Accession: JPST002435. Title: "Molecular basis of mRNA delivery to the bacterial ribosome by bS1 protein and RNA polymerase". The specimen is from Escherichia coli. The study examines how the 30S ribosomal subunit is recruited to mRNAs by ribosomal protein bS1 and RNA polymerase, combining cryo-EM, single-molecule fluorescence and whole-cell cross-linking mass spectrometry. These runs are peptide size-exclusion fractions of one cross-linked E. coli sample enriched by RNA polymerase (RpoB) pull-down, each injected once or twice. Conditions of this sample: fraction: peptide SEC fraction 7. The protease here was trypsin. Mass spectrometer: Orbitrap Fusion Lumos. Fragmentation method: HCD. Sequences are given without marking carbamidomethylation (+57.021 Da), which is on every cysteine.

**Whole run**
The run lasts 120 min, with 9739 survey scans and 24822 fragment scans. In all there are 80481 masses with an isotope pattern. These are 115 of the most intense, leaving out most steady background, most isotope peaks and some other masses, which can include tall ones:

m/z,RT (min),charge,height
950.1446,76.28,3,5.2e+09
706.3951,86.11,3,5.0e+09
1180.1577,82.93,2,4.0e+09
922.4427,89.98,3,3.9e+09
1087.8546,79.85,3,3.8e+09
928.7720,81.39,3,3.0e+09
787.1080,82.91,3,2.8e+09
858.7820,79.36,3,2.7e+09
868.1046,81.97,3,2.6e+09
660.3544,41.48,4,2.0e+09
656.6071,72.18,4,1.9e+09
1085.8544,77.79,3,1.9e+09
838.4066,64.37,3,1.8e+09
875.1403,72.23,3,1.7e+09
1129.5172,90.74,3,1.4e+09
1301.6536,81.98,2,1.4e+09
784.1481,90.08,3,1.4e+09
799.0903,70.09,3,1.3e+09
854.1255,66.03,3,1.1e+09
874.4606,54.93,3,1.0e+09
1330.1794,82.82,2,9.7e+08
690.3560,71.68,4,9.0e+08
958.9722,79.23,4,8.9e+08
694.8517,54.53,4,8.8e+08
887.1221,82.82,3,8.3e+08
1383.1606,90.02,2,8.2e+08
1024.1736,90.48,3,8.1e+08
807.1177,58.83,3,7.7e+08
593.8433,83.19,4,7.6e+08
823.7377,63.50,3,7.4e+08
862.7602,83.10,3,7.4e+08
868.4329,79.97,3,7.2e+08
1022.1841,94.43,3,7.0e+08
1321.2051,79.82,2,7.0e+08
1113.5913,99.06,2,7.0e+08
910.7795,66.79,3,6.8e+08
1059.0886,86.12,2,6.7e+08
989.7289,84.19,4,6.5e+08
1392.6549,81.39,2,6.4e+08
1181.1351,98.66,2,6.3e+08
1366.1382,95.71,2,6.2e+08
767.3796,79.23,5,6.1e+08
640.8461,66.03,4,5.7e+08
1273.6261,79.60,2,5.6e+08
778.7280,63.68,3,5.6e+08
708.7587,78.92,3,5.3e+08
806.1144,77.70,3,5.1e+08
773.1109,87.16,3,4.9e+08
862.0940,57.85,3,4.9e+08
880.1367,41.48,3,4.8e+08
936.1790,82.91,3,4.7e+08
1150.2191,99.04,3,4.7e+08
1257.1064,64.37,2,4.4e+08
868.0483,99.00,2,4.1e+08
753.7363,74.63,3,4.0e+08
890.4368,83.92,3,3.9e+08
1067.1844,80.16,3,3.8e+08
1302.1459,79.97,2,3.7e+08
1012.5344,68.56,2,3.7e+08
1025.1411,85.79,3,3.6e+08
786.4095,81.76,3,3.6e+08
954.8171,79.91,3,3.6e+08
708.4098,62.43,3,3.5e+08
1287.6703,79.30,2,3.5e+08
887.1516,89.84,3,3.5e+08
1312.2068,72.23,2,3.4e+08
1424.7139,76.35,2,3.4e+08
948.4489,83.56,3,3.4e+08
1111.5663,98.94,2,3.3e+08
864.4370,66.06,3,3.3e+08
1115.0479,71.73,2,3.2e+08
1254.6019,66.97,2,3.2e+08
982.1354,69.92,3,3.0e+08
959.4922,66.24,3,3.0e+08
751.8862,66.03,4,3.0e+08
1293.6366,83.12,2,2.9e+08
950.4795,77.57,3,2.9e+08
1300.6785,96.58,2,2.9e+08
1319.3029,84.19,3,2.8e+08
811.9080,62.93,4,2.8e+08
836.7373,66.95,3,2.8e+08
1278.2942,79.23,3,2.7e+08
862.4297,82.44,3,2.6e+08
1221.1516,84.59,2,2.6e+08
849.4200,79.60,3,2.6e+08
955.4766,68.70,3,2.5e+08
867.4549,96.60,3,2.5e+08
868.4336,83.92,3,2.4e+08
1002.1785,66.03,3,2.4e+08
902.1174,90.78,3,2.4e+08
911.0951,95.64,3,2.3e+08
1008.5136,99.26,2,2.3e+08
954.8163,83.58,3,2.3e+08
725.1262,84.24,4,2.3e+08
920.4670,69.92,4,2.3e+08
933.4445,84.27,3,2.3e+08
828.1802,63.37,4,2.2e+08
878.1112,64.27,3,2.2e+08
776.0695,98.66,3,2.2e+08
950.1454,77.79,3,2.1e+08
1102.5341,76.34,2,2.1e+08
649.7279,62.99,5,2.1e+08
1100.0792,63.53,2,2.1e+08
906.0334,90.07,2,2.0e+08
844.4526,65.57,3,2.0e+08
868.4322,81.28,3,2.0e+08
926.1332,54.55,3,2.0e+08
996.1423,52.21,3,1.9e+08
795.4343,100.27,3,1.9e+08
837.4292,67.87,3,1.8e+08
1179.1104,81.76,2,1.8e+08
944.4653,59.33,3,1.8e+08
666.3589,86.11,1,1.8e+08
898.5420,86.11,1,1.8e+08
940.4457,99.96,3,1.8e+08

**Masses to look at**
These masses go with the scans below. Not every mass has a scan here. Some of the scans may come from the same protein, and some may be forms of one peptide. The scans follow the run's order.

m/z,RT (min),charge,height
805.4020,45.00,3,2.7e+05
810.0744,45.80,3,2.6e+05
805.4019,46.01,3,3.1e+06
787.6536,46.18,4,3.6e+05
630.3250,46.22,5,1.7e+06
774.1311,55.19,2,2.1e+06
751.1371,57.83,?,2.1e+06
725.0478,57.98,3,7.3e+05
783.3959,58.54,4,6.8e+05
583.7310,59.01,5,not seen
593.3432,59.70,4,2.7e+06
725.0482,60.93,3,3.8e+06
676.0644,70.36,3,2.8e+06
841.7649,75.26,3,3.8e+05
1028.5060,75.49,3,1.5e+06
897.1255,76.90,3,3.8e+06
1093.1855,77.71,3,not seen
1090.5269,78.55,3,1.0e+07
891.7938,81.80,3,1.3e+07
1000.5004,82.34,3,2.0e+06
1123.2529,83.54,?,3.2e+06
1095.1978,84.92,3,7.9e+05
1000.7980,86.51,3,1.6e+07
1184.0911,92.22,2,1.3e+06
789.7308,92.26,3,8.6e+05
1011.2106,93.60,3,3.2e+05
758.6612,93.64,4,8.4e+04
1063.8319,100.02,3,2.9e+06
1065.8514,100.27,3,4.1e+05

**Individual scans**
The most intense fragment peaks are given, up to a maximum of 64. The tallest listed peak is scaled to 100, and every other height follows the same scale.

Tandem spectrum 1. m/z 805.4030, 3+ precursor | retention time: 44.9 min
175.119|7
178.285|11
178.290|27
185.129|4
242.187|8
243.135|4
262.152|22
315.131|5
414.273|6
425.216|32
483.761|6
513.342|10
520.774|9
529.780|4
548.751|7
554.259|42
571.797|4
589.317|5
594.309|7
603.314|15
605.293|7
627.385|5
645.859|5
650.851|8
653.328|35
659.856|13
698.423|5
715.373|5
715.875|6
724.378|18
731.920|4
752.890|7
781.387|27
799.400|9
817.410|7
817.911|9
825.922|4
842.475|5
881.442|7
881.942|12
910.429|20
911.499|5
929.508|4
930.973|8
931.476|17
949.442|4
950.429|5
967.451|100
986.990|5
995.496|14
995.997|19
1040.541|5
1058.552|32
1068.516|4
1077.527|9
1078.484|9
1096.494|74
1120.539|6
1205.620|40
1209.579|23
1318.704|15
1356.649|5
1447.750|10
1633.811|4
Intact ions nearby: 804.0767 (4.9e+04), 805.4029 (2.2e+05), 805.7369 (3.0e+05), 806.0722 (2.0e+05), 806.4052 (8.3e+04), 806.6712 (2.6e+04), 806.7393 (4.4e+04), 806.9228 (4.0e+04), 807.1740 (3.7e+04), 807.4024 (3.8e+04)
Interpreted peaks: nothing assigned
First choice: none found

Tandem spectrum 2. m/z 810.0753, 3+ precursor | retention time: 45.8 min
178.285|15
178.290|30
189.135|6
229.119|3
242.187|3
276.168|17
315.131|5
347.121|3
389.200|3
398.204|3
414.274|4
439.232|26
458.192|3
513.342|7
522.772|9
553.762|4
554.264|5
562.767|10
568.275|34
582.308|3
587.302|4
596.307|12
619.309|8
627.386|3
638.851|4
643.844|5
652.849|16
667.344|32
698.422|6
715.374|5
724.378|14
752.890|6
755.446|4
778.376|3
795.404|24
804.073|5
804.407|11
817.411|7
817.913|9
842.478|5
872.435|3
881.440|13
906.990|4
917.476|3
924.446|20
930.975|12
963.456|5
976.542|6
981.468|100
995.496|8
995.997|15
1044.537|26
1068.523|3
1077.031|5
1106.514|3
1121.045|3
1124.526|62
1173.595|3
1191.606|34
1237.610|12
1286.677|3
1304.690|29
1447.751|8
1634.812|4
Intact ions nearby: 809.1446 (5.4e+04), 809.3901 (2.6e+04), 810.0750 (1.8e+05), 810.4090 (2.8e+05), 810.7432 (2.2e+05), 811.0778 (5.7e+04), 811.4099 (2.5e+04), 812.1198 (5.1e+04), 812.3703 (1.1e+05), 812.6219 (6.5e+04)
Interpreted peaks: 189.135 y1 +R[+14.0157] | 276.168 y2 +S | 439.232 y3 +Y | 568.275 y4 +E | 667.344 y5 +V | 795.404 y6 +Q | 398.204 y6++ | 924.446 y7 +E | 981.468 y8 +G | 1124.526 y9 +E[+14.0157] | 562.767 y9++ | 1237.610 y10 +L | 619.309 y10++ | 414.274 b4 | 513.342 b5 +V | 627.386 b6 +N | 698.422 b7 +A | 755.446 b8 +G | 842.478 b9 +S | 1044.537 b11 +SD | 522.772 b11++ | 1191.606 b12 +F | 596.307 b12++ | 1304.690 b13 +L | 652.849 b13++ | 1447.751 b14 +E[+14.0157] | 724.378 b14++ | 752.890 b15++ +G | 817.411 b16++ +E | 881.440 b17++ +Q | 930.975 b18++ +V | 995.496 b19++ +E | 1077.031 b20++ +Y | 778.376 y6-NH3 | 389.200 y6-H2O++ | 963.456 y8-H2O | 1106.514 y9-H2O | 553.762 y9-H2O++ | 1173.595 b12-H2O | 587.302 b12-H2O++ | 1286.677 b13-H2O | 643.844 b13-H2O++ | 715.374 b14-H2O++ | 872.435 b17-H2O++ | 1068.523 b20-NH3++ | 804.073 precursor-H2O+++ | 804.407 precursor-NH3+++ | 229.119 internal VE | 315.131 internal GEQ | 347.121 internal GSSD | 458.192 internal E[+14.0157]GEQ | 554.264 y9-H2O++ isotope | 817.913 b16++ isotope | 995.997 b19++ isotope
First choice: KATIVNAGSSDFLE[+14.0157]GEQVEYSR[+14.0157] 0.90
Protein: DNA-directed RNA polymerase subunit beta' (rpoC, P0A8T8)

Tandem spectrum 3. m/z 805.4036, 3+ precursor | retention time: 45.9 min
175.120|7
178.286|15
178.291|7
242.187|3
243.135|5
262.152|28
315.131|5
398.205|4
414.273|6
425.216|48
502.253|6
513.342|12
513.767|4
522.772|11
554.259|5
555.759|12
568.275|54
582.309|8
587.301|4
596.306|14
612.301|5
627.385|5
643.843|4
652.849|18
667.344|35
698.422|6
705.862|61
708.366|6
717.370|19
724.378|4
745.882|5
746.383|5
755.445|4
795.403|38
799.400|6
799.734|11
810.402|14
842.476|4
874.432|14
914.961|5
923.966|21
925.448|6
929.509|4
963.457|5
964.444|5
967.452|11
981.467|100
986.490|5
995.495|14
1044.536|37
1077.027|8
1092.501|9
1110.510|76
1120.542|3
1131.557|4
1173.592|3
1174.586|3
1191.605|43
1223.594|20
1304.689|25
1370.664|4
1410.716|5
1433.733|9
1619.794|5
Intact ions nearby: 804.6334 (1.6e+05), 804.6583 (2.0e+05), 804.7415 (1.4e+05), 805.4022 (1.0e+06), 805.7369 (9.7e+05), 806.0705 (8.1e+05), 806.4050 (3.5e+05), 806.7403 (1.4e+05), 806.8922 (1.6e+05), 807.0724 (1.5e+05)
Compared with scan 2, this peptide measures about 14.02 Da lighter. Recurring here: that scan's b13++, b19++, b20++, y4, y5, y6, y6++ and y8. Moved by the same mass, divided by the ion's charge: that scan's b14 to 1433.733, b14++ to 717.370, b15++ to 745.882, b16++ to 810.402, b17++ to 874.432.
Interpreted peaks: 175.120 y1 +R | 262.152 y2 +S | 425.216 y3 +Y | 568.275 y4 +E[+14.0157] | 667.344 y5 +V | 795.403 y6 +Q | 398.205 y6++ | 981.467 y8 +GE | 1110.510 y9 +E | 555.759 y9++ | 1223.594 y10 +L | 612.301 y10++ | 1370.664 y11 +F | 414.273 b4 | 513.342 b5 +V | 627.385 b6 +N | 698.422 b7 +A | 755.445 b8 +G | 842.476 b9 +S | 929.509 b10 +S | 1044.536 b11 +D | 522.772 b11++ | 1191.605 b12 +F | 596.306 b12++ | 1304.689 b13 +L | 652.849 b13++ | 1433.733 b14 +E | 717.370 b14++ | 745.882 b15++ +G | 1619.794 b16 +E | 810.402 b16++ | 874.432 b17++ +Q | 923.966 b18++ +V | 995.495 b19++ +E[+14.0157] | 1077.027 b20++ +Y | 1120.542 b21++ +S | 963.457 y8-H2O | 964.444 y8-NH3 | 1092.501 y9-H2O | 513.767 b11-H2O++ | 1173.592 b12-H2O | 1174.586 b12-NH3 | 587.301 b12-H2O++ | 643.843 b13-H2O++ | 708.366 b14-H2O++ | 914.961 b18-H2O++ | 986.490 b19-H2O++ | 799.400 precursor-H2O+++ | 799.734 precursor-NH3+++ | 243.135 internal LE | 315.131 internal GEQ | 746.383 b15++ isotope
First choice: KATIVNAGSSDFLEGEQVE[+14.0157]YSR 0.90
Protein: DNA-directed RNA polymerase subunit beta' (rpoC, P0A8T8)

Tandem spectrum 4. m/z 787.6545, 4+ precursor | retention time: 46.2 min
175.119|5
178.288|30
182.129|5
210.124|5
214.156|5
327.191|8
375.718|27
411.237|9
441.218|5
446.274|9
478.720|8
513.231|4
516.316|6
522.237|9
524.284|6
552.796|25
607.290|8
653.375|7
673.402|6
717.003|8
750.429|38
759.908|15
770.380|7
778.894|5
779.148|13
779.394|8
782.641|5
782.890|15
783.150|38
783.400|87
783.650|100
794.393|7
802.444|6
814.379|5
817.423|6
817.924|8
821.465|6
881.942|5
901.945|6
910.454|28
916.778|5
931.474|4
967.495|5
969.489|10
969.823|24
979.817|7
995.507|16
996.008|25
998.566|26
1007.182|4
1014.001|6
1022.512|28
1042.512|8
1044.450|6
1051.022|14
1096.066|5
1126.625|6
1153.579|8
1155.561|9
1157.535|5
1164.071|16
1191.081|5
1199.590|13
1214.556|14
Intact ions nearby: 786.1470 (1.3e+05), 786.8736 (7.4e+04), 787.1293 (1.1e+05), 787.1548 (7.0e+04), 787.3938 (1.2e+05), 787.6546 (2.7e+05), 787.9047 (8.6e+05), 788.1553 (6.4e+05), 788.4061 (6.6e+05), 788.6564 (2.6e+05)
Interpreted peaks: 175.119 y1 +R | 516.316 y4 +DIL | 653.375 y5 +H | 327.191 y5++ | 750.429 y6 +P | 375.718 y6++ | 821.465 y7 +A | 411.237 y7++ | 524.284 y9++ +PE | 552.796 y10++ +G | 759.908 y14++ | 817.423 y15++ +D | 931.474 y25+++ | 969.489 y26+++ +N | 1007.182 y27+++ +L | 1022.512 b18++ | 1051.022 b19++ +G | 1164.071 b21++ +PE | 1199.590 b22++ +A | 770.380 b7-H2O | 1014.001 b18-NH3++ | 1042.512 b19-NH3++ | 1191.081 b22-NH3++ | 214.156 a2 | 783.150 precursor-H2O++++ | 783.400 precursor-NH3++++ | 783.650 precursor-NH3++++ isotope | 817.924 y15++ isotope | 969.823 y26+++ isotope
First choice: QLNVFEGERVERGDVISDGPEAPHDILR 0.90
Protein: DNA-directed RNA polymerase subunit beta' (rpoC, P0A8T8)

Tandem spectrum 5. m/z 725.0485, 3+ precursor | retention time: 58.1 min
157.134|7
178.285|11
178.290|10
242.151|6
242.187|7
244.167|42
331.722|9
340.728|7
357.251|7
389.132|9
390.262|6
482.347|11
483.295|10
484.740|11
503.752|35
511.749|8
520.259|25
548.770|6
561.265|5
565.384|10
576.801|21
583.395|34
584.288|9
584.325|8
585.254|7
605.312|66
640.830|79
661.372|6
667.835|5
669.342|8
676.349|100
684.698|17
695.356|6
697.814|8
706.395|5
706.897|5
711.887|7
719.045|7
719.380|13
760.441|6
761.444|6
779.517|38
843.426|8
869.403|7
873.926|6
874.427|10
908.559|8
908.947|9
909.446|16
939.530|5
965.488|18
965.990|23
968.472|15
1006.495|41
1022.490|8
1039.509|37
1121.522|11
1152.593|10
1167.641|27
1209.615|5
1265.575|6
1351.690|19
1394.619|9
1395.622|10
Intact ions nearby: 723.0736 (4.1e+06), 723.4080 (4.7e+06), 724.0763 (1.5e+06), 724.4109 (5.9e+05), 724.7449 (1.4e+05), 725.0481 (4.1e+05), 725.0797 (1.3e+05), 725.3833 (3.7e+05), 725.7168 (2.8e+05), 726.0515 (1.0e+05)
Interpreted peaks: nothing assigned
First choice: unidentified

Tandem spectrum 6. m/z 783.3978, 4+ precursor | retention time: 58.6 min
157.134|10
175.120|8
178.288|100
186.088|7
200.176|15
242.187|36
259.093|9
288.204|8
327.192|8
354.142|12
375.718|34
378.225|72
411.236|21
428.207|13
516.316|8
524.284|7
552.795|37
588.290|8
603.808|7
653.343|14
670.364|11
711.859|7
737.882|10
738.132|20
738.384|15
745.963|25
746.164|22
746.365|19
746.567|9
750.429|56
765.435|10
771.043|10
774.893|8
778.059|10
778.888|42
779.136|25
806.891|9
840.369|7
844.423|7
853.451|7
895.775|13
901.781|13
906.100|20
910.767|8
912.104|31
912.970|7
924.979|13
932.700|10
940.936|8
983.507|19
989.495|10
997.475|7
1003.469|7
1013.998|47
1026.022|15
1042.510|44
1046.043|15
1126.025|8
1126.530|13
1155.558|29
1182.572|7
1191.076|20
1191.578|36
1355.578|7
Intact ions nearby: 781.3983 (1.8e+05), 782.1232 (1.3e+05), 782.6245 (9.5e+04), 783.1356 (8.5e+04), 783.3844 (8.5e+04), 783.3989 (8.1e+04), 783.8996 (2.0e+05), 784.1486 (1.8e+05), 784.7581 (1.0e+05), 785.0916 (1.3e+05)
Relative to scan 4, the neutral mass is about 17.03 Da lighter. Recurring here: scan 4's y1, y4, y5++, y6, y6++, y7++, y9++ and y10++. Moved by the same mass, divided by the ion's charge: scan 4's b18++ to 1013.998, b19++ to 1042.510, b22++ to 1191.076.
Interpreted peaks: 175.120 y1 +R | 288.204 y2 +L | 516.316 y4 +DI | 327.192 y5++ +H | 750.429 y6 +P | 375.718 y6++ | 411.236 y7++ +A | 524.284 y9++ +PE | 552.795 y10++ +G | 806.891 b14++ | 912.970 b16++ +VI | 1013.998 b18++ +SD | 1042.510 b19++ +G | 1191.076 b22++ +PEA | 910.767 b25+++ +PHD | 711.859 b12-H2O++ | 1182.572 b22-NH3++ | 778.888 precursor-H2O++++ | 779.136 precursor-NH3++++ | 1191.578 b22++ isotope
First choice: [-17.0265]-QLNVFEGERVERGDVISDGPEAPHDILR 0.90
Protein: DNA-directed RNA polymerase subunit beta' (rpoC, P0A8T8)

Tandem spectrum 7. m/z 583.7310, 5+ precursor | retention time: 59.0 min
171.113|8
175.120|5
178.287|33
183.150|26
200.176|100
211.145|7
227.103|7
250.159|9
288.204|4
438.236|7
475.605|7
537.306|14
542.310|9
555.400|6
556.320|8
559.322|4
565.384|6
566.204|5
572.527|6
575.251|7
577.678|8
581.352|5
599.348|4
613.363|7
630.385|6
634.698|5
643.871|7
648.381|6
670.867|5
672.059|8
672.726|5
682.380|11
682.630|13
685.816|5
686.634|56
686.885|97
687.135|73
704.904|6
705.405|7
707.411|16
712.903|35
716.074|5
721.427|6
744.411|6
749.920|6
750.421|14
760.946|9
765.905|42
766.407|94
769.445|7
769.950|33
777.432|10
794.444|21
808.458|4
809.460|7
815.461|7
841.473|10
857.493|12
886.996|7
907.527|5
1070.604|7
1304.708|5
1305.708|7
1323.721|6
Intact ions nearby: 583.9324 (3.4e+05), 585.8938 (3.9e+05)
Interpreted peaks: 438.236 y4 | 537.306 y5 +V | 707.411 y7 +GI | 794.444 y8 +S | 907.527 y9 +I | 171.113 b2 +VA
First choice: VADLFEARRPKEPAILAEISGIVSFGK as its M+1 isotope 0.60
Protein: DNA-directed RNA polymerase subunit beta' (rpoC, P0A8T8), if the peptide is right

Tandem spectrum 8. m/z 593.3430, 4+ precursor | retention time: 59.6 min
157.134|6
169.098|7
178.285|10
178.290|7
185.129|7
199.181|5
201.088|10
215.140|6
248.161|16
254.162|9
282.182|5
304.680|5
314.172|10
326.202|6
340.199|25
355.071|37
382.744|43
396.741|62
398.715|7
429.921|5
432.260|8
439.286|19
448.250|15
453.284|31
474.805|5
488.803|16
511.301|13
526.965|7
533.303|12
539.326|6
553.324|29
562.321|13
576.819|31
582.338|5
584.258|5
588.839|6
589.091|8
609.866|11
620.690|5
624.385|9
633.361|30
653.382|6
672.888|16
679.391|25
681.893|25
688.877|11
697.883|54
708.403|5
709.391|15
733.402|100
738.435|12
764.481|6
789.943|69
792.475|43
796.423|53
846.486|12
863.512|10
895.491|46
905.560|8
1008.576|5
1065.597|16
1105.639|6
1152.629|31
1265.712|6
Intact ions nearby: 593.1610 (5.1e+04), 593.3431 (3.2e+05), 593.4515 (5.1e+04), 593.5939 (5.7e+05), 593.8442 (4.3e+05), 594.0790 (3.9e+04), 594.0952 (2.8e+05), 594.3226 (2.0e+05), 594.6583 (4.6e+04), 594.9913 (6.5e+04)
Interpreted peaks: 248.161 y2 +TK | 562.321 y5 +GKE | 709.391 y6 +F | 796.423 y7 +S | 398.715 y7++ | 895.491 y8 +V | 448.250 y8++ | 1008.576 y9 +I | 1065.597 y10 +G | 533.303 y10++ | 1152.629 y11 +S | 576.819 y11++ | 1265.712 y12 +I | 633.361 y12++ | 697.883 y13++ +E | 733.402 y14++ +A | 789.943 y15++ +L | 526.965 y15+++ | 846.486 y16++ +I | 620.690 y18+++ +PA | 254.162 b2 +RP | 511.301 b4 +KE | 304.680 b5++ +P | 679.391 b6 +A | 340.199 b6++ | 792.475 b7 +I | 396.741 b7++ | 905.560 b8 +L | 453.284 b8++ | 488.803 b9++ +A | 326.202 b9+++ | 1105.639 b10 +E | 553.324 b10++ | 609.866 b11++ +I | 653.382 b12++ +S | 681.893 b13++ +G | 738.435 b14++ +I | 708.403 b20+++ | 688.877 y13-H2O++ | 672.888 b13-H2O++ | 764.481 a7 | 588.839 precursor-H2O++++ | 589.091 precursor-NH3++++ | 157.134 internal AI-CO | 169.098 internal PA | 185.129 internal AI | 201.088 internal AE | 282.182 internal PAI | 314.172 internal LAE
First choice: RPKEPAILAEISGIVSFGKETK 0.99
Protein: DNA-directed RNA polymerase subunit beta' (rpoC, P0A8T8)

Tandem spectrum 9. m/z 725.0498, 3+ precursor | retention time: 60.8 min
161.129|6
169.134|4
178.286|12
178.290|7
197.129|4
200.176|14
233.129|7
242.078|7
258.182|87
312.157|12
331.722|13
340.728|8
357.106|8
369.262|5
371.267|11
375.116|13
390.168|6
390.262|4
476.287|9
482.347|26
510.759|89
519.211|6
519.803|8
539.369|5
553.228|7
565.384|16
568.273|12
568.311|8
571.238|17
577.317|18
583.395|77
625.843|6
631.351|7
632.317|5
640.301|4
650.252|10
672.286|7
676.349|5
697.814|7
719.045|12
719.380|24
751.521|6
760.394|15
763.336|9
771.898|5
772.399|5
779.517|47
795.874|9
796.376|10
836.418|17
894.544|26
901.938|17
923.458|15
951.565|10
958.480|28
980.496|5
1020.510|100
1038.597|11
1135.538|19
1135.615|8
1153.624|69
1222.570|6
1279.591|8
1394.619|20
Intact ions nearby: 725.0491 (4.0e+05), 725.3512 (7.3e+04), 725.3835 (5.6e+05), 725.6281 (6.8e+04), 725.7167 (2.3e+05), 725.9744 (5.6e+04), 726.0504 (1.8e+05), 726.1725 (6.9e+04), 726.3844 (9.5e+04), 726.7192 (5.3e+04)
Interpreted peaks: nothing assigned
First choice: no reliable match

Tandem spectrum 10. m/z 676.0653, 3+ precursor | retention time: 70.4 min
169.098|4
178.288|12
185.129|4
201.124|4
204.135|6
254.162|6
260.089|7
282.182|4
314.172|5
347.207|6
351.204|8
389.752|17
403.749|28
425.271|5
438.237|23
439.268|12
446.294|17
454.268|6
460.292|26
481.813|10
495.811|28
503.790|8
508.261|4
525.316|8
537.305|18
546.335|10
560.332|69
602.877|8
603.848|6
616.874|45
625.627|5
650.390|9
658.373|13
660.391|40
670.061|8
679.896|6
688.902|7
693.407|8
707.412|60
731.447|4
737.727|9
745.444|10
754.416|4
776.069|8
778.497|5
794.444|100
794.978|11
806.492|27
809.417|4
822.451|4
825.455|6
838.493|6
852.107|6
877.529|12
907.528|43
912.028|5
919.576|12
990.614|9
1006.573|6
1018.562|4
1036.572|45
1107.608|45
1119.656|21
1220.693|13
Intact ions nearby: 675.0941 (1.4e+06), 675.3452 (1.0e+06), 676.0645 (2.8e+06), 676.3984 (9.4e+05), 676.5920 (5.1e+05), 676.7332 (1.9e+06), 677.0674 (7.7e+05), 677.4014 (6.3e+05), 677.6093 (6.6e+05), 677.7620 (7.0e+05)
Interpreted peaks: 204.135 y2 +GK | 351.204 y3 +F | 438.237 y4 +S | 537.305 y5 +V | 650.390 y6 +I | 707.412 y7 +G | 794.444 y8 +S | 907.528 y9 +I | 454.268 y9++ | 1036.572 y10 +E | 1107.608 y11 +A | 1220.693 y12 +L | 254.162 b2 +RP | 525.316 b4 +KE[+14.0157] | 693.407 b6 +PA | 347.207 b6++ | 806.492 b7 +I | 403.749 b7++ | 919.576 b8 +L | 460.292 b8++ | 990.614 b9 +A | 495.811 b9++ | 1119.656 b10 +E | 560.332 b10++ | 616.874 b11++ +I | 660.391 b12++ +S | 688.902 b13++ +G | 745.444 b14++ +I | 794.978 b15++ +V | 838.493 b16++ +S | 912.028 b17++ +F | 1018.562 y10-H2O | 679.896 b13-H2O++ | 778.497 a7 | 670.061 precursor-H2O+++ | 169.098 internal PA | 185.129 internal AI | 201.124 internal IS | 282.182 internal PAI | 314.172 internal LAE
First choice: RPKE[+14.0157]PAILAEISGIVSFGK 0.70; else R[+14.0157]PKEPAILAEISGIVSFGK 0.10; else RPK[+14.0157]EPAILAEISGIVSFGK 0.10
Protein: DNA-directed RNA polymerase subunit beta' (rpoC, P0A8T8)

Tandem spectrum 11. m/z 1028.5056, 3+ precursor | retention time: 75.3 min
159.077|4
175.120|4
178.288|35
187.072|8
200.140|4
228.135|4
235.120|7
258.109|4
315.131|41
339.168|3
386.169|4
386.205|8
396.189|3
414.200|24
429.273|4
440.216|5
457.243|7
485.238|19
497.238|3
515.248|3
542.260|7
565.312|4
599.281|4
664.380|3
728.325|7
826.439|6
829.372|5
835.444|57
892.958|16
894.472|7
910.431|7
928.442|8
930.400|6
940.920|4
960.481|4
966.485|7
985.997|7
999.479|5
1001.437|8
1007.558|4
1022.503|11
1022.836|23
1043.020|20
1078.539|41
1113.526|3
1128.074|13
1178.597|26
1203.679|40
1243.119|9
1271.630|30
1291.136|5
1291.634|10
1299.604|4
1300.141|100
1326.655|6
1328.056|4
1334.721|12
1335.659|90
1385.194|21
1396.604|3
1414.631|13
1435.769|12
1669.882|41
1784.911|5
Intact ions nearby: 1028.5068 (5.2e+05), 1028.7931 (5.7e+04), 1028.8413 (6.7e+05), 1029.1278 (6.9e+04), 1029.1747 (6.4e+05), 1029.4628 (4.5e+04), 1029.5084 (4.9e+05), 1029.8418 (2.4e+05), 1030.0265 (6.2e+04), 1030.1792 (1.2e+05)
Interpreted peaks: 175.120 y1 +R | 565.312 y5 | 664.380 y6 +V | 894.472 y8 +TE | 1007.558 y9 +I | 1203.679 y11 +PV | 1334.721 y12 +M | 1435.769 y13 +T | 1669.882 y15 +PH | 835.444 y15++ | 1784.911 y16 +D | 892.958 y16++ | 985.997 y17++ +W | 1043.020 y18++ +N | 1078.539 y19++ +A | 1128.074 y20++ +V | 1178.597 y21++ +T | 1243.119 y22++ +E | 1271.630 y23++ +G | 1300.141 y24++ +G | 1335.659 y25++ +A | 1385.194 y26++ +V | 966.485 y27+++ +Q | 187.072 b2 +GE | 315.131 b3 +Q | 414.200 b4 +V | 485.238 b5 +A | 542.260 b6 +G | 599.281 b7 +G | 728.325 b8 +E | 829.372 b9 +T | 928.442 b10 +V | 999.479 b11 +A | 1113.526 b12 +N | 1299.604 b13 +W | 1414.631 b14 +D | 940.920 b18++ | 826.439 y15-H2O++ | 1291.136 y24-H2O++ | 1291.634 y24-NH3++ | 1326.655 y25-H2O++ | 396.189 b4-H2O | 910.431 b10-H2O | 159.077 a2 | 386.205 a4 | 457.243 a5 | 1022.503 precursor-H2O+++ | 1022.836 precursor-NH3+++ | 200.140 internal QV-CO | 228.135 internal QV | 235.120 internal PH | 258.109 internal EQ
First choice: GEQVAGGETVANWDPHTMPVITEVSGFVR 0.99
Protein: DNA-directed RNA polymerase subunit beta' (rpoC, P0A8T8)

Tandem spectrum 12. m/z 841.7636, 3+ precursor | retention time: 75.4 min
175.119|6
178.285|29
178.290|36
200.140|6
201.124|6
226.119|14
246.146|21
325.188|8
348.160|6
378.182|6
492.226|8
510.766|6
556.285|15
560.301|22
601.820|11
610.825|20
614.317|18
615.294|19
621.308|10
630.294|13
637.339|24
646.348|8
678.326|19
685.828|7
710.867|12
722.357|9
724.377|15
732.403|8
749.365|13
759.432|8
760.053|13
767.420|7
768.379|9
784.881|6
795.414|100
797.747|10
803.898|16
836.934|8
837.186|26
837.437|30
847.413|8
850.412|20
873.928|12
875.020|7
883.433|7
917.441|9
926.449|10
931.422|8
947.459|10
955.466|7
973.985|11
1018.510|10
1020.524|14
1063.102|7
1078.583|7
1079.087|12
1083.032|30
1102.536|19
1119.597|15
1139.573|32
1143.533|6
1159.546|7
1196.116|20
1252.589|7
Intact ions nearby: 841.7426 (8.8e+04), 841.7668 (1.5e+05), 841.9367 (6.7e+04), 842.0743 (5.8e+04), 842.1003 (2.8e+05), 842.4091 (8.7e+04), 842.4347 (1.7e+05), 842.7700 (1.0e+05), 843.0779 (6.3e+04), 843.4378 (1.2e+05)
Interpreted peaks: 246.146 y2 +LN | 759.432 y7 | 556.285 b6 | 724.377 b8 +PA | 795.414 b9 +A | 1020.524 b11 +PQ | 510.766 b11++ | 1119.597 b12 +V | 560.301 b12++ | 610.825 b13++ +T | 646.348 b14++ +A | 710.867 b15++ +E | 768.379 b16++ +D | 803.898 b17++ +A | 847.413 b18++ +S | 926.449 b20++ +AS | 1018.510 b22++ +LA | 1083.032 b23++ +E | 1139.573 b24++ +L | 1196.116 b25++ +L | 601.820 b13-H2O++ | 637.339 b14-H2O++ | 873.928 b19-H2O++ | 917.441 b20-H2O++ | 973.985 b21-H2O++ | 767.420 a9 | 201.124 internal VT | 226.119 internal PQ | 325.188 internal PQV
First choice: RAAGEAPAAPQVTAEDASASLAELLN 0.99
Protein: DNA-directed RNA polymerase subunit beta' (rpoC, P0A8T8)

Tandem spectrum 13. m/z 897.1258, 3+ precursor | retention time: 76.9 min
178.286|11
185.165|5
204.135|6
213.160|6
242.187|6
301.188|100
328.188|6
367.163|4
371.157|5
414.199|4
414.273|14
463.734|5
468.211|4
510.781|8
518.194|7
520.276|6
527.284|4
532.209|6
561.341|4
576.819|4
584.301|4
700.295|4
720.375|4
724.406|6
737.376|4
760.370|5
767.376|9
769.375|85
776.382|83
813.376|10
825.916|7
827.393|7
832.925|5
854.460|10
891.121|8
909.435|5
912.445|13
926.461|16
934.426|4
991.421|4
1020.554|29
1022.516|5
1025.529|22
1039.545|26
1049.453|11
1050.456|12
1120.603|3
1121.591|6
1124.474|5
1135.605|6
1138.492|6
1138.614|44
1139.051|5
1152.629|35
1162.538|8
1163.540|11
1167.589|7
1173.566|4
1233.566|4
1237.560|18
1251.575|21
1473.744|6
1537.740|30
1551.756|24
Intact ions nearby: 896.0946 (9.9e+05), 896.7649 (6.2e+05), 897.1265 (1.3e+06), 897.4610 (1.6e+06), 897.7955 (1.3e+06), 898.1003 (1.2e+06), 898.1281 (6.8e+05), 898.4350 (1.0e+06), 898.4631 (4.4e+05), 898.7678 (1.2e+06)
Interpreted peaks: nothing assigned
First choice: unassigned

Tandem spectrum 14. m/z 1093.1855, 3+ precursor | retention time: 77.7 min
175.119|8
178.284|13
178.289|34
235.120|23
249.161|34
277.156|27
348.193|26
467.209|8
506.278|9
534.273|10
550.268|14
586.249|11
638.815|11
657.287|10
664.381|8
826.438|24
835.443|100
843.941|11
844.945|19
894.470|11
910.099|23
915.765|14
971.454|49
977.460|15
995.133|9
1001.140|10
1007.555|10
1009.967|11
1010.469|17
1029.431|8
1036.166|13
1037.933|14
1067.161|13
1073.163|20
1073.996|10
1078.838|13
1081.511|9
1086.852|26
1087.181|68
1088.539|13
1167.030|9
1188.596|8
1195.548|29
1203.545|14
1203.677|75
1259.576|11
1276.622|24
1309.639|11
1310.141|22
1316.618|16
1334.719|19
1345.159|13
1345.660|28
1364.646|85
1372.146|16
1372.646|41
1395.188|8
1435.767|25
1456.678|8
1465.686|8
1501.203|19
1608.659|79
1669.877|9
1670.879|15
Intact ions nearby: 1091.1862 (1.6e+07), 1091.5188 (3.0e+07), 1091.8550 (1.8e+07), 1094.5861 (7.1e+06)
Interpreted peaks: 175.119 y1 +R | 664.381 y6 | 894.470 y8 +TE | 1007.555 y9 +I | 1203.677 y11 +PV | 1334.719 y12 +M | 1435.767 y13 +T | 1669.877 y15 +PH | 835.443 y15++ | 586.249 b6 | 657.287 b7 +A | 1608.659 b16 | 1037.933 b20++ | 826.438 y15-H2O++ | 1087.181 precursor-H2O+++ | 467.209 internal PHTM | 1670.879 y15 isotope
First choice: GDGEQVAGGETVANWDPHTMPVITEVSGFVR, carrying a sodium ion in place of a proton (+21.982 Da) at an undetermined site 0.40
Protein: DNA-directed RNA polymerase subunit beta' (rpoC, P0A8T8), if the peptide is right

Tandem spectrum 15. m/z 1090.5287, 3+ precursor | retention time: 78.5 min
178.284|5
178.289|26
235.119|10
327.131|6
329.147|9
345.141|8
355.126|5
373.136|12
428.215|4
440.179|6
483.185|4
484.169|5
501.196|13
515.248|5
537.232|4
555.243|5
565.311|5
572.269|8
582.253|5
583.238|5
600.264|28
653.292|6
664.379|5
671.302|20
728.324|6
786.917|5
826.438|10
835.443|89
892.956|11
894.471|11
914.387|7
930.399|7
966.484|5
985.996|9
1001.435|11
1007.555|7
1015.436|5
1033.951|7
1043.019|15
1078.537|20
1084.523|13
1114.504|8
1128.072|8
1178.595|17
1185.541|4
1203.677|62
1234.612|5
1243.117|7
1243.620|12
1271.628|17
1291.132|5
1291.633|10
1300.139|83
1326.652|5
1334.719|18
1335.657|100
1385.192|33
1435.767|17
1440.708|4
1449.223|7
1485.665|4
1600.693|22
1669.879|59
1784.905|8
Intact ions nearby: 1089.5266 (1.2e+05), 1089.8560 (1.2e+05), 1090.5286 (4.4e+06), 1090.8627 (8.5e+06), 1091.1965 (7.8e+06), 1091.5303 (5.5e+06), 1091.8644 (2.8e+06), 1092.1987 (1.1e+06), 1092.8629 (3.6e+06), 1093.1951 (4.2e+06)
Against scan 11, the neutral mass is about 186.07 Da heavier. The peaks in common include scan 11's y19++, y20++, y21++, y22++, y23++, y24++, y25++ and y26++. Shifted by that mass: that scan's b2 to 373.136 (b4 here), b3 to 501.196 (b5 here), b4 to 600.264 (b6 here), b5 to 671.302 (b7 here), b6 to 728.324 (b8 here).
Interpreted peaks: 565.311 y5 | 664.379 y6 +V | 894.471 y8 +TE | 1007.555 y9 +I | 1203.677 y11 +PV | 1334.719 y12 +M | 1435.767 y13 +T | 786.917 y14++ +H | 1669.879 y15 +P | 835.443 y15++ | 1784.905 y16 +D | 892.956 y16++ | 985.996 y17++ +W | 1043.019 y18++ +N | 1078.537 y19++ +A | 1128.072 y20++ +V | 1178.595 y21++ +T | 1243.117 y22++ +E | 1271.628 y23++ +G | 1300.139 y24++ +G | 1335.657 y25++ +A | 1385.192 y26++ +V | 1449.223 y27++ +Q | 373.136 b4 | 501.196 b5 +Q | 600.264 b6 +V | 671.302 b7 +A | 728.324 b8 +G | 914.387 b10 +GE | 1015.436 b11 +T | 1114.504 b12 +V | 1185.541 b13 +A | 1485.665 b15 +NW | 1600.693 b16 +D | 1033.951 b20++ | 826.438 y15-H2O++ | 1234.612 y22-NH3++ | 1291.132 y24-H2O++ | 1291.633 y24-NH3++ | 1326.652 y25-H2O++ | 1440.708 y27-NH3++ | 355.126 b4-H2O | 483.185 b5-H2O | 484.169 b5-NH3 | 582.253 b6-H2O | 583.238 b6-NH3 | 653.292 b7-H2O | 345.141 a4 | 572.269 a6 | 1084.523 precursor-H2O+++ | 235.119 internal PH | 329.147 internal GE[+14.0157]Q | 428.215 internal GE[+14.0157]QV | 1243.620 y22++ isotope
First choice: GDGE[+14.0157]QVAGGETVANWDPHTMPVITEVSGFVR 0.60; else GD[+14.0157]GEQVAGGETVANWDPHTMPVITEVSGFVR 0.25
Protein: DNA-directed RNA polymerase subunit beta' (rpoC, P0A8T8)

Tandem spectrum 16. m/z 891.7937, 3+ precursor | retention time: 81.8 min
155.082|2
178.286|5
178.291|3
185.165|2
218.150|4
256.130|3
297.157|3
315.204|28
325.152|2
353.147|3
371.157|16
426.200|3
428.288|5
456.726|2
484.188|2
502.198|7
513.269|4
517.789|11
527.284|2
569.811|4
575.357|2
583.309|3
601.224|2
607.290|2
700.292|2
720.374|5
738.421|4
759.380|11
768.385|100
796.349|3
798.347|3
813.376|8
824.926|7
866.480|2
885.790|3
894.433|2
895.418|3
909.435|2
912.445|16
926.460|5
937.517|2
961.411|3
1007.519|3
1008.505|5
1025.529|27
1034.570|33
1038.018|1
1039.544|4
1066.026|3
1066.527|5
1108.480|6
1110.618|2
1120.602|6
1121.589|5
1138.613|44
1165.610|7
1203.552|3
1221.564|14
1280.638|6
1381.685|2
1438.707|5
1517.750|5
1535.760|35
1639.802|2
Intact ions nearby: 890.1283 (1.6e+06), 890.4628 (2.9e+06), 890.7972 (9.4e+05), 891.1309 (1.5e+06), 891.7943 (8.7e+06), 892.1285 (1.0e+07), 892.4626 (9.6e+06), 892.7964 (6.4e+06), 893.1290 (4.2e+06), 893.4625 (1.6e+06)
Interpreted peaks: nothing assigned
First choice: no confident match

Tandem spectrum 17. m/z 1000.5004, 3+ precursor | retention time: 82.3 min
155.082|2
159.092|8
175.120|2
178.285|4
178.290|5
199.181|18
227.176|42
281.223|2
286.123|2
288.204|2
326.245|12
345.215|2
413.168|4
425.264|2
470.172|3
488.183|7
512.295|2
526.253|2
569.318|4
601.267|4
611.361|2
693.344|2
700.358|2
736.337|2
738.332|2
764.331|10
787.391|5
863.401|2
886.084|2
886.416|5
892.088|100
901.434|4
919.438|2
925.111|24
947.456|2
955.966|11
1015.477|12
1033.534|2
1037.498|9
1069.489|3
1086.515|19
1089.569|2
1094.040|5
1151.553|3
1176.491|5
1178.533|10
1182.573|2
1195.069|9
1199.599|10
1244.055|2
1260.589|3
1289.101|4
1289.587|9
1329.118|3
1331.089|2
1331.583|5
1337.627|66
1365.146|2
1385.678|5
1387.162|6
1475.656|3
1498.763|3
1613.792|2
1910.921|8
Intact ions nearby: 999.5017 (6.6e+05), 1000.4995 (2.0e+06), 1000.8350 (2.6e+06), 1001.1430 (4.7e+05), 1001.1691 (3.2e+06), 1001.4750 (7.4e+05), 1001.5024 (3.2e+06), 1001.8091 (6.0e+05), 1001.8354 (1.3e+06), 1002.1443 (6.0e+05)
Interpreted peaks: 175.120 y1 +R | 288.204 y2 +L | 425.264 y3 +H | 512.295 y4 +S | 569.318 y5 +G | 700.358 y6 +M | 787.391 y7 +S | 901.434 y8 +N | 1015.477 y9 +N | 1086.515 y10 +A | 1199.599 y11 +L | 1385.678 y12 +W | 693.344 y12++ | 1498.763 y13 +L | 1613.792 y14 +D | 1910.921 y17 +PAE | 955.966 y17++ | 1037.498 y18++ +Y | 1094.040 y19++ +I | 1151.553 y20++ +D | 1195.069 y21++ +S | 1260.589 y22++ +M | 1289.101 y23++ +G | 1337.627 y24++ +P | 892.088 y24+++ | 1387.162 y25++ +V | 925.111 y25+++ | 227.176 b2 +II | 326.245 b3 +V | 611.361 b6 +PGM | 1089.569 b10 | 1069.489 y10-NH3 | 1182.573 y11-NH3 | 863.401 y15-NH3++ | 947.456 y17-NH3++ | 1329.118 y24-NH3++ | 199.181 a2 | 155.082 internal PG | 286.123 internal PGM | 413.168 internal PAED | 488.183 internal PGMSD | 526.253 internal PAEDL | 601.267 internal PGMSDI | 159.092 Imm-W
First choice: IIVPGMSDIYPAEDLWLANNSMGSHLR 0.99
Protein: Ribosomal protein S12 methylthiotransferase accessory factor YcaO (ycaO, P75838)

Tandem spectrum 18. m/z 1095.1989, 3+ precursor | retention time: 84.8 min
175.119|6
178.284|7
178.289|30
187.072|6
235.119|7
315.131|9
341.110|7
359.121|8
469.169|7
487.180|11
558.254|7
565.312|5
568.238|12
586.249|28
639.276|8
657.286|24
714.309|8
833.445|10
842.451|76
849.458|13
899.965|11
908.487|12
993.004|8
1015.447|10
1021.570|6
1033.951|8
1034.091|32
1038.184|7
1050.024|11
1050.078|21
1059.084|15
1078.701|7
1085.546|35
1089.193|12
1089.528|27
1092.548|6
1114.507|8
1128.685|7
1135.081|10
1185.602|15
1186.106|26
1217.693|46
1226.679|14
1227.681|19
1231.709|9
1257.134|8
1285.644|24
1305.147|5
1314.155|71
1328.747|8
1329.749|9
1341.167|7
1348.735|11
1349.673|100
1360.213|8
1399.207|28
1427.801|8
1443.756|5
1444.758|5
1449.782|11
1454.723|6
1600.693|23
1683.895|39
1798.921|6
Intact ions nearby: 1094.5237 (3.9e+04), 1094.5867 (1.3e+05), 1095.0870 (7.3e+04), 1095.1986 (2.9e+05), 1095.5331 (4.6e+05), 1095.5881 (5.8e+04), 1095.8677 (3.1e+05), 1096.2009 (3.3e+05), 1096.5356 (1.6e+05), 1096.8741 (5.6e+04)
Relative to scan 11, this peptide measures about 200.08 Da heavier. Shared peaks include scan 11's y1 and y5. Shifted by that mass, divided by the ion's charge: scan 11's y16++ to 993.004 (y17++ here).
Interpreted peaks: 175.119 y1 +R | 565.312 y5 | 908.487 y8 +TE[+14.0157]V | 1021.570 y9 +I | 1217.693 y11 +PV | 1348.735 y12 +M | 1449.782 y13 +T | 1683.895 y15 +PH | 842.451 y15++ | 1798.921 y16 +D | 899.965 y16++ | 993.004 y17++ +W | 1050.024 y18++ +N | 1085.546 y19++ +A | 1135.081 y20++ +V | 1185.602 y21++ +T | 1257.134 y22++ +E[+14.0157] | 1285.644 y23++ +G | 1314.155 y24++ +G | 1349.673 y25++ +A | 1399.207 y26++ +V | 359.121 b4 | 487.180 b5 +Q | 586.249 b6 +V | 657.286 b7 +A | 714.309 b8 +G | 1114.507 b12 | 1600.693 b16 | 1033.951 b20++ | 833.445 y15-H2O++ | 1305.147 y24-H2O++ | 1341.167 y25-NH3++ | 1454.723 y27-NH3++ | 341.110 b4-H2O | 469.169 b5-H2O | 568.238 b6-H2O | 639.276 b7-H2O | 558.254 a6 | 1089.193 precursor-H2O+++ | 1089.528 precursor-NH3+++ | 187.072 internal GE | 235.119 internal PH | 315.131 internal GEQ | 1186.106 y21++ isotope
First choice: GDGEQVAGGE[+14.0157]TVANWDPHTMPVITE[+14.0157]VSGFVR 0.90
Protein: DNA-directed RNA polymerase subunit beta' (rpoC, P0A8T8)

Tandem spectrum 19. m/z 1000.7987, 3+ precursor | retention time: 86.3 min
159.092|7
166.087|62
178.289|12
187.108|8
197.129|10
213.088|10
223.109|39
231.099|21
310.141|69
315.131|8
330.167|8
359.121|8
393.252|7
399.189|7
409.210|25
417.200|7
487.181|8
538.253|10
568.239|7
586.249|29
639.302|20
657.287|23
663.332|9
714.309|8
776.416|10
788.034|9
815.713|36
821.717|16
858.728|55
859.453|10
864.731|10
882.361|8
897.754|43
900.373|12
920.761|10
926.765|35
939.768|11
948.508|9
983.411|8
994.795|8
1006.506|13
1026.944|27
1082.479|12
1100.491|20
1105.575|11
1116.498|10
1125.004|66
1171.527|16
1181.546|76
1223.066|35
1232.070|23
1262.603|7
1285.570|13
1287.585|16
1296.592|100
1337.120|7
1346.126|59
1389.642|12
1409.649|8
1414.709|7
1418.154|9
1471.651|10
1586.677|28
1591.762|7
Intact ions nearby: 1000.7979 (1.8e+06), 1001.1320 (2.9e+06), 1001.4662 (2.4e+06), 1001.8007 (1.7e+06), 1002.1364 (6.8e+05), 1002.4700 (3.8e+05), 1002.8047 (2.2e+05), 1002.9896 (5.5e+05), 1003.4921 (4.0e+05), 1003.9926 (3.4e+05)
Compared with scan 18, the neutral mass is about 283.20 Da lighter. The peaks in common include scan 18's b4, b5, b6, b7 and b8.
Interpreted peaks: 166.087 y1 +F | 223.109 y2 +G | 310.141 y3 +S | 409.210 y4 +V | 538.253 y5 +E | 639.302 y6 +T | 948.508 y9 +PVI | 1414.709 y13 | 359.121 b4 | 487.181 b5 +Q | 586.249 b6 +V | 657.287 b7 +A | 714.309 b8 +G | 900.373 b10 +GE | 1100.491 b12 +TV | 1171.527 b13 +A | 1285.570 b14 +N | 1471.651 b15 +W | 1586.677 b16 +D | 1026.944 b20++ | 1125.004 b22++ +PV | 1181.546 b23++ +I | 1232.070 b24++ +T | 1296.592 b25++ +E | 1346.126 b26++ +V | 1389.642 b27++ +S | 1418.154 b28++ +G | 568.239 b6-H2O | 882.361 b10-H2O | 983.411 b11-H2O | 1082.479 b12-H2O | 1116.498 b22-NH3++ | 1223.066 b24-H2O++ | 1287.585 b25-H2O++ | 1337.120 b26-H2O++ | 1409.649 b28-NH3++ | 994.795 precursor-H2O+++ | 187.108 internal VS | 197.129 internal PV | 213.088 internal DP | 231.099 internal ET | 315.131 internal GEQ | 330.167 internal ETV | 417.200 internal TEVS | 663.332 internal PHTMPV | 159.092 Imm-W
First choice: GDGEQVAGGETVANWDPHTMPVITEVSGF 0.99
Protein: DNA-directed RNA polymerase subunit beta' (rpoC, P0A8T8)

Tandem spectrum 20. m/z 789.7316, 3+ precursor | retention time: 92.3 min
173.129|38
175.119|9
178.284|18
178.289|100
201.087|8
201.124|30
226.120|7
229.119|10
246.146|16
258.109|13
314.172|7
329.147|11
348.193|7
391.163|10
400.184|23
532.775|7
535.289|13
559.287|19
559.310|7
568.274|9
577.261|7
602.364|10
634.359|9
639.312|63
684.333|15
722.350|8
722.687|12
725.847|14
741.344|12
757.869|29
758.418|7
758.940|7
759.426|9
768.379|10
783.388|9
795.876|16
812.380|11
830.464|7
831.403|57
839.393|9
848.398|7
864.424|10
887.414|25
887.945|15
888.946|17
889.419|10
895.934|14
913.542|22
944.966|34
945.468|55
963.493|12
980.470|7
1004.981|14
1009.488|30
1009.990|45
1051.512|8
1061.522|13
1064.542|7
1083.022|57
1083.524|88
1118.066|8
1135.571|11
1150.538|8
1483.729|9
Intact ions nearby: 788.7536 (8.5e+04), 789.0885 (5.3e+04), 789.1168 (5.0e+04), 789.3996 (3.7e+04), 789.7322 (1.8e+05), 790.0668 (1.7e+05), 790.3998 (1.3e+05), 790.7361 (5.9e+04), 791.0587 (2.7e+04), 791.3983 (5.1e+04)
Against scan 12, the neutral mass is about 156.10 Da lighter. The peaks in common include scan 12's y2 and y7. Moved by the same mass: that scan's b6 to 400.184 (b5 here), b8 to 568.274 (b7 here), b9 to 639.312 (b8 here), b11 to 864.424 (b10 here), b12 to 963.493 (b11 here).
Interpreted peaks: 246.146 y2 +LN | 559.310 y5 +AEL | 759.426 y7 +SL | 830.464 y8 +A | 329.147 b4 | 400.184 b5 +A | 568.274 b7 +PA | 639.312 b8 +A | 864.424 b10 +PQ | 963.493 b11 +V | 1064.542 b12 +T | 1135.571 b13 +A | 229.119 y2-NH3 | 258.109 internal AGE | 314.172 internal LAE
First choice: AAGEAPAAPQVTAEDASASLAELLN 0.99
Protein: DNA-directed RNA polymerase subunit beta' (rpoC, P0A8T8)

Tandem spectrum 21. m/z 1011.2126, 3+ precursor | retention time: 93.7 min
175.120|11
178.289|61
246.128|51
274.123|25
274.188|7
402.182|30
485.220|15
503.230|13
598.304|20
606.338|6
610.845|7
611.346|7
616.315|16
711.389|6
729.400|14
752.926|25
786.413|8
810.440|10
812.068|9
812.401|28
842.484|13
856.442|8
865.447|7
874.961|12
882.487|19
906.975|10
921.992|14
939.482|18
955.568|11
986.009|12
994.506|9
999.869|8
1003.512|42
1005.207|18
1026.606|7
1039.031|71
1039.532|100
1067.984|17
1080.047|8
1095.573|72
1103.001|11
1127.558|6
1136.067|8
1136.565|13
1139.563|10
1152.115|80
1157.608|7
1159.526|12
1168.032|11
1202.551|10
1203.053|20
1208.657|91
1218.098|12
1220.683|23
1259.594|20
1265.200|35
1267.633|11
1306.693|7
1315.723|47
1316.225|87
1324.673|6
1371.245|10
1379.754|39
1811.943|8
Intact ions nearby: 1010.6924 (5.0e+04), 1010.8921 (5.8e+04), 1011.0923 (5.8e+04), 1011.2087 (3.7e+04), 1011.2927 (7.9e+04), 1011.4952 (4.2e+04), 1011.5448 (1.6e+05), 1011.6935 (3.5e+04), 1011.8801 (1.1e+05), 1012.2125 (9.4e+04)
Interpreted peaks: 175.120 y1 +R | 274.188 y2 +V | 606.338 y5 +NAF | 882.487 y7 +YL | 1220.683 y10 +PLQ | 610.845 y10++ | 752.926 y12++ +RQ | 810.440 y13++ +D | 874.961 y14++ +E | 939.482 y15++ +E | 1003.512 y16++ +Q | 1039.031 y17++ +A | 1095.573 y18++ +L | 1152.115 y19++ +L | 1208.657 y20++ +L | 1265.200 y21++ +L | 1315.723 y22++ +T | 1379.754 y23++ +Q | 274.123 b2 +CL | 402.182 b3 +Q | 503.230 b4 +T | 616.315 b5 +L | 729.400 b6 +L | 842.484 b7 +L | 955.568 b8 +L | 1026.606 b9 +A | 1811.943 b15 | 994.506 y16-H2O++ | 1371.245 y23-NH3++ | 485.220 b4-H2O | 598.304 b5-H2O | 711.389 b6-H2O | 246.128 a2 | 1005.207 precursor-H2O+++ | 611.346 y10++ isotope | 1039.532 y17++ isotope | 1316.225 y22++ isotope
First choice: CLQTLLLLAQEEDRQPLQYLNAFVR 0.99
Protein: Ribosomal protein S12 methylthiotransferase accessory factor YcaO (ycaO, P75838)

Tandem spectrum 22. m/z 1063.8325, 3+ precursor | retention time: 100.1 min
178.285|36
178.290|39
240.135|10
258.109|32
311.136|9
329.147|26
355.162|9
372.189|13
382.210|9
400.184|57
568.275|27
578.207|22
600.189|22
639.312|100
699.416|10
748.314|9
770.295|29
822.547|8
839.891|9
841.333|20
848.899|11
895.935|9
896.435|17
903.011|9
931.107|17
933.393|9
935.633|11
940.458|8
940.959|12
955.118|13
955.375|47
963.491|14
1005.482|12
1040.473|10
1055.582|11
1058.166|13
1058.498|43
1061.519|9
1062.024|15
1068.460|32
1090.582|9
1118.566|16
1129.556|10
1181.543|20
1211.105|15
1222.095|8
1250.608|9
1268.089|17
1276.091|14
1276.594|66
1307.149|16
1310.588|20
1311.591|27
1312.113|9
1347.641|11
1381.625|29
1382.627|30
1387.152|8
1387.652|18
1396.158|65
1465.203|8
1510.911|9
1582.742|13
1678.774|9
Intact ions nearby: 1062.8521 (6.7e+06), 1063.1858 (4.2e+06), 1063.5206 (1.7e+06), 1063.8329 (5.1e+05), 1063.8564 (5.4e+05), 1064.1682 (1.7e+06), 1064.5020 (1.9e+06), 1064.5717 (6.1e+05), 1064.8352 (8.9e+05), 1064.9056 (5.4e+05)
Interpreted peaks: 600.189 y6 | 770.295 y8 +GL | 841.333 y9 +A | 955.375 y10 +N | 1068.460 y11 +L | 1181.543 y12 +L | 1310.588 y13 +E | 1381.625 y14 +A | 329.147 b4 | 400.184 b5 +A | 568.275 b7 +PA | 639.312 b8 +A | 963.491 b11 +PQV | 311.136 b4-H2O | 1678.774 b19-NH3 | 372.189 a5 | 1058.166 precursor-NH3+++ | 240.135 internal APA | 258.109 internal AGE | 355.162 internal GEAP | 1058.498 precursor-NH3+++ isotope | 1311.591 y13 isotope | 1382.627 y14 isotope
First choice: AAGEAPAAPQVTAEDASASLAELLNAGLGGSDNE, carrying a sodium ion in place of a proton (+21.982 Da) at an undetermined site 0.40
Protein: DNA-directed RNA polymerase subunit beta' (rpoC, P0A8T8), if the peptide is right

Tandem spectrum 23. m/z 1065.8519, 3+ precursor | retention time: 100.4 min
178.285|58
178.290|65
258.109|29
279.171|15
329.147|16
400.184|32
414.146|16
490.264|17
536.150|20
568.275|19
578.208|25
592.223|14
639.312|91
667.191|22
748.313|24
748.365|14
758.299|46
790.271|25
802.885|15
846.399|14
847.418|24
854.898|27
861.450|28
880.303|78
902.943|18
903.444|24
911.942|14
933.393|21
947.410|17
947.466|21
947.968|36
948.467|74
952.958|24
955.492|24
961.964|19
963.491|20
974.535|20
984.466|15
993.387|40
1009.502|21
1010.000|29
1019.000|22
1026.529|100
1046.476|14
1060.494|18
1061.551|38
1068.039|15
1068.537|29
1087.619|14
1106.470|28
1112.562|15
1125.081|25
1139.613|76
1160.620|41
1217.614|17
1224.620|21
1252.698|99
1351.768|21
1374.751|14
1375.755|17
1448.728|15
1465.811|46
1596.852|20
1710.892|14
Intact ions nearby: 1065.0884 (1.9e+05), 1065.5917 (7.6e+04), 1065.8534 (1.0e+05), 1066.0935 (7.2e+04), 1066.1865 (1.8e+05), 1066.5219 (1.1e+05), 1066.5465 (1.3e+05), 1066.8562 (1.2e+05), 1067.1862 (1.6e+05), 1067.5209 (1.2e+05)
Interpreted peaks: 578.208 y6 | 748.313 y8 +GL | 933.393 y10 +NA | 1046.476 y11 +L | 329.147 b4 | 400.184 b5 +A | 568.275 b7 +PA | 639.312 b8 +A | 963.491 b11 +PQV
First choice: AAGEAPAAPQVTAE[+14.0157]DASASLAE[+14.0157]LLNAGLGGSDNE 0.15; else AAGEAPAAPQVTAED[+14.0157]ASASLAE[+14.0157]LLNAGLGGSDNE 0.05; else AAGEAPAAPQVTAE[+14.0157]DASASLAELLNAGLGGSDNE[+14.0157] 0.05
Protein: DNA-directed RNA polymerase subunit beta' (rpoC, P0A8T8), if the peptide is right

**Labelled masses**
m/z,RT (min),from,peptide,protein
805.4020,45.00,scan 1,unknown,-
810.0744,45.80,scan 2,KATIVNAGSSDFLE[+14.0157]GEQVEYSR[+14.0157],rpoC
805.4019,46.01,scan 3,KATIVNAGSSDFLEGEQVE[+14.0157]YSR,rpoC
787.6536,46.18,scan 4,QLNVFEGERVERGDVISDGPEAPHDILR,rpoC
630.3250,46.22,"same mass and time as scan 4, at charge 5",QLNVFEGERVERGDVISDGPEAPHDILR,rpoC
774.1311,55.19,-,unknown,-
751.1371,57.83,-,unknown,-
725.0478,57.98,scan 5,unknown,-
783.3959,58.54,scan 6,[-17.0265]-QLNVFEGERVERGDVISDGPEAPHDILR,rpoC
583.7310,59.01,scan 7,VADLFEARRPKEPAILAEISGIVSFGK as its M+1 isotope (uncertain),"rpoC, if the peptide is right"
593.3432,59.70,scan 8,RPKEPAILAEISGIVSFGKETK,rpoC
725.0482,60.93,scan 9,unknown,-
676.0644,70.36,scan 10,RPKE[+14.0157]PAILAEISGIVSFGK (site uncertain),rpoC
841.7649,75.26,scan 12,RAAGEAPAAPQVTAEDASASLAELLN,rpoC
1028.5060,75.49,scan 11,GEQVAGGETVANWDPHTMPVITEVSGFVR,rpoC
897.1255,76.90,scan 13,unknown,-
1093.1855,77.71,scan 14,GDGEQVAGGETVANWDPHTMPVITEVSGFVR with a sodium ion in place of a proton (+21.982 Da); the site is not settled (only a guess),"rpoC, if the peptide is right"
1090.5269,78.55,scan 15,GDGE[+14.0157]QVAGGETVANWDPHTMPVITEVSGFVR (site uncertain),rpoC
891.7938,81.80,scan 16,unknown,-
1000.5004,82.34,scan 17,IIVPGMSDIYPAEDLWLANNSMGSHLR,ycaO
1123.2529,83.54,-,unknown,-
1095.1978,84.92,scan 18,GDGEQVAGGE[+14.0157]TVANWDPHTMPVITE[+14.0157]VSGFVR,rpoC
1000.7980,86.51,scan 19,GDGEQVAGGETVANWDPHTMPVITEVSGF,rpoC
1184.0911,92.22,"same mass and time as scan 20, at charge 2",AAGEAPAAPQVTAEDASASLAELLN,rpoC
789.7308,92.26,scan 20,AAGEAPAAPQVTAEDASASLAELLN,rpoC
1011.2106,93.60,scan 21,CLQTLLLLAQEEDRQPLQYLNAFVR,ycaO
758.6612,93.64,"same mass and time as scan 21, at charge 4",CLQTLLLLAQEEDRQPLQYLNAFVR,ycaO
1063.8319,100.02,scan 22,"AAGEAPAAPQVTAEDASASLAELLNAGLGGSDNE, carrying a sodium ion in place of a proton (+21.982 Da) at an undetermined site (only a guess)","rpoC, if the peptide is right"
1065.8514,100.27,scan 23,AAGEAPAAPQVTAE[+14.0157]DASASLAE[+14.0157]LLNAGLGGSDNE (only a guess),"rpoC, if the peptide is right"

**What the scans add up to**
- Scans 2, 3, 4, 6, 8, 10, 11, 12, 15, 18, 19 and 20: 9 peptides of DNA-directed RNA polymerase subunit beta' (rpoC, P0A8T8). These scans cover residues 1006-1036, 1149-1170, 1195-1222, 1263-1284 and 1373-1398 of its 1407 residues. Scans 7, 14, 22 and 23 may belong here too.
- Scans 17 and 21: 2 peptides of Ribosomal protein S12 methylthiotransferase accessory factor YcaO (ycaO, P75838). These scans cover residues 385-411 and 506-530 of its 586 residues.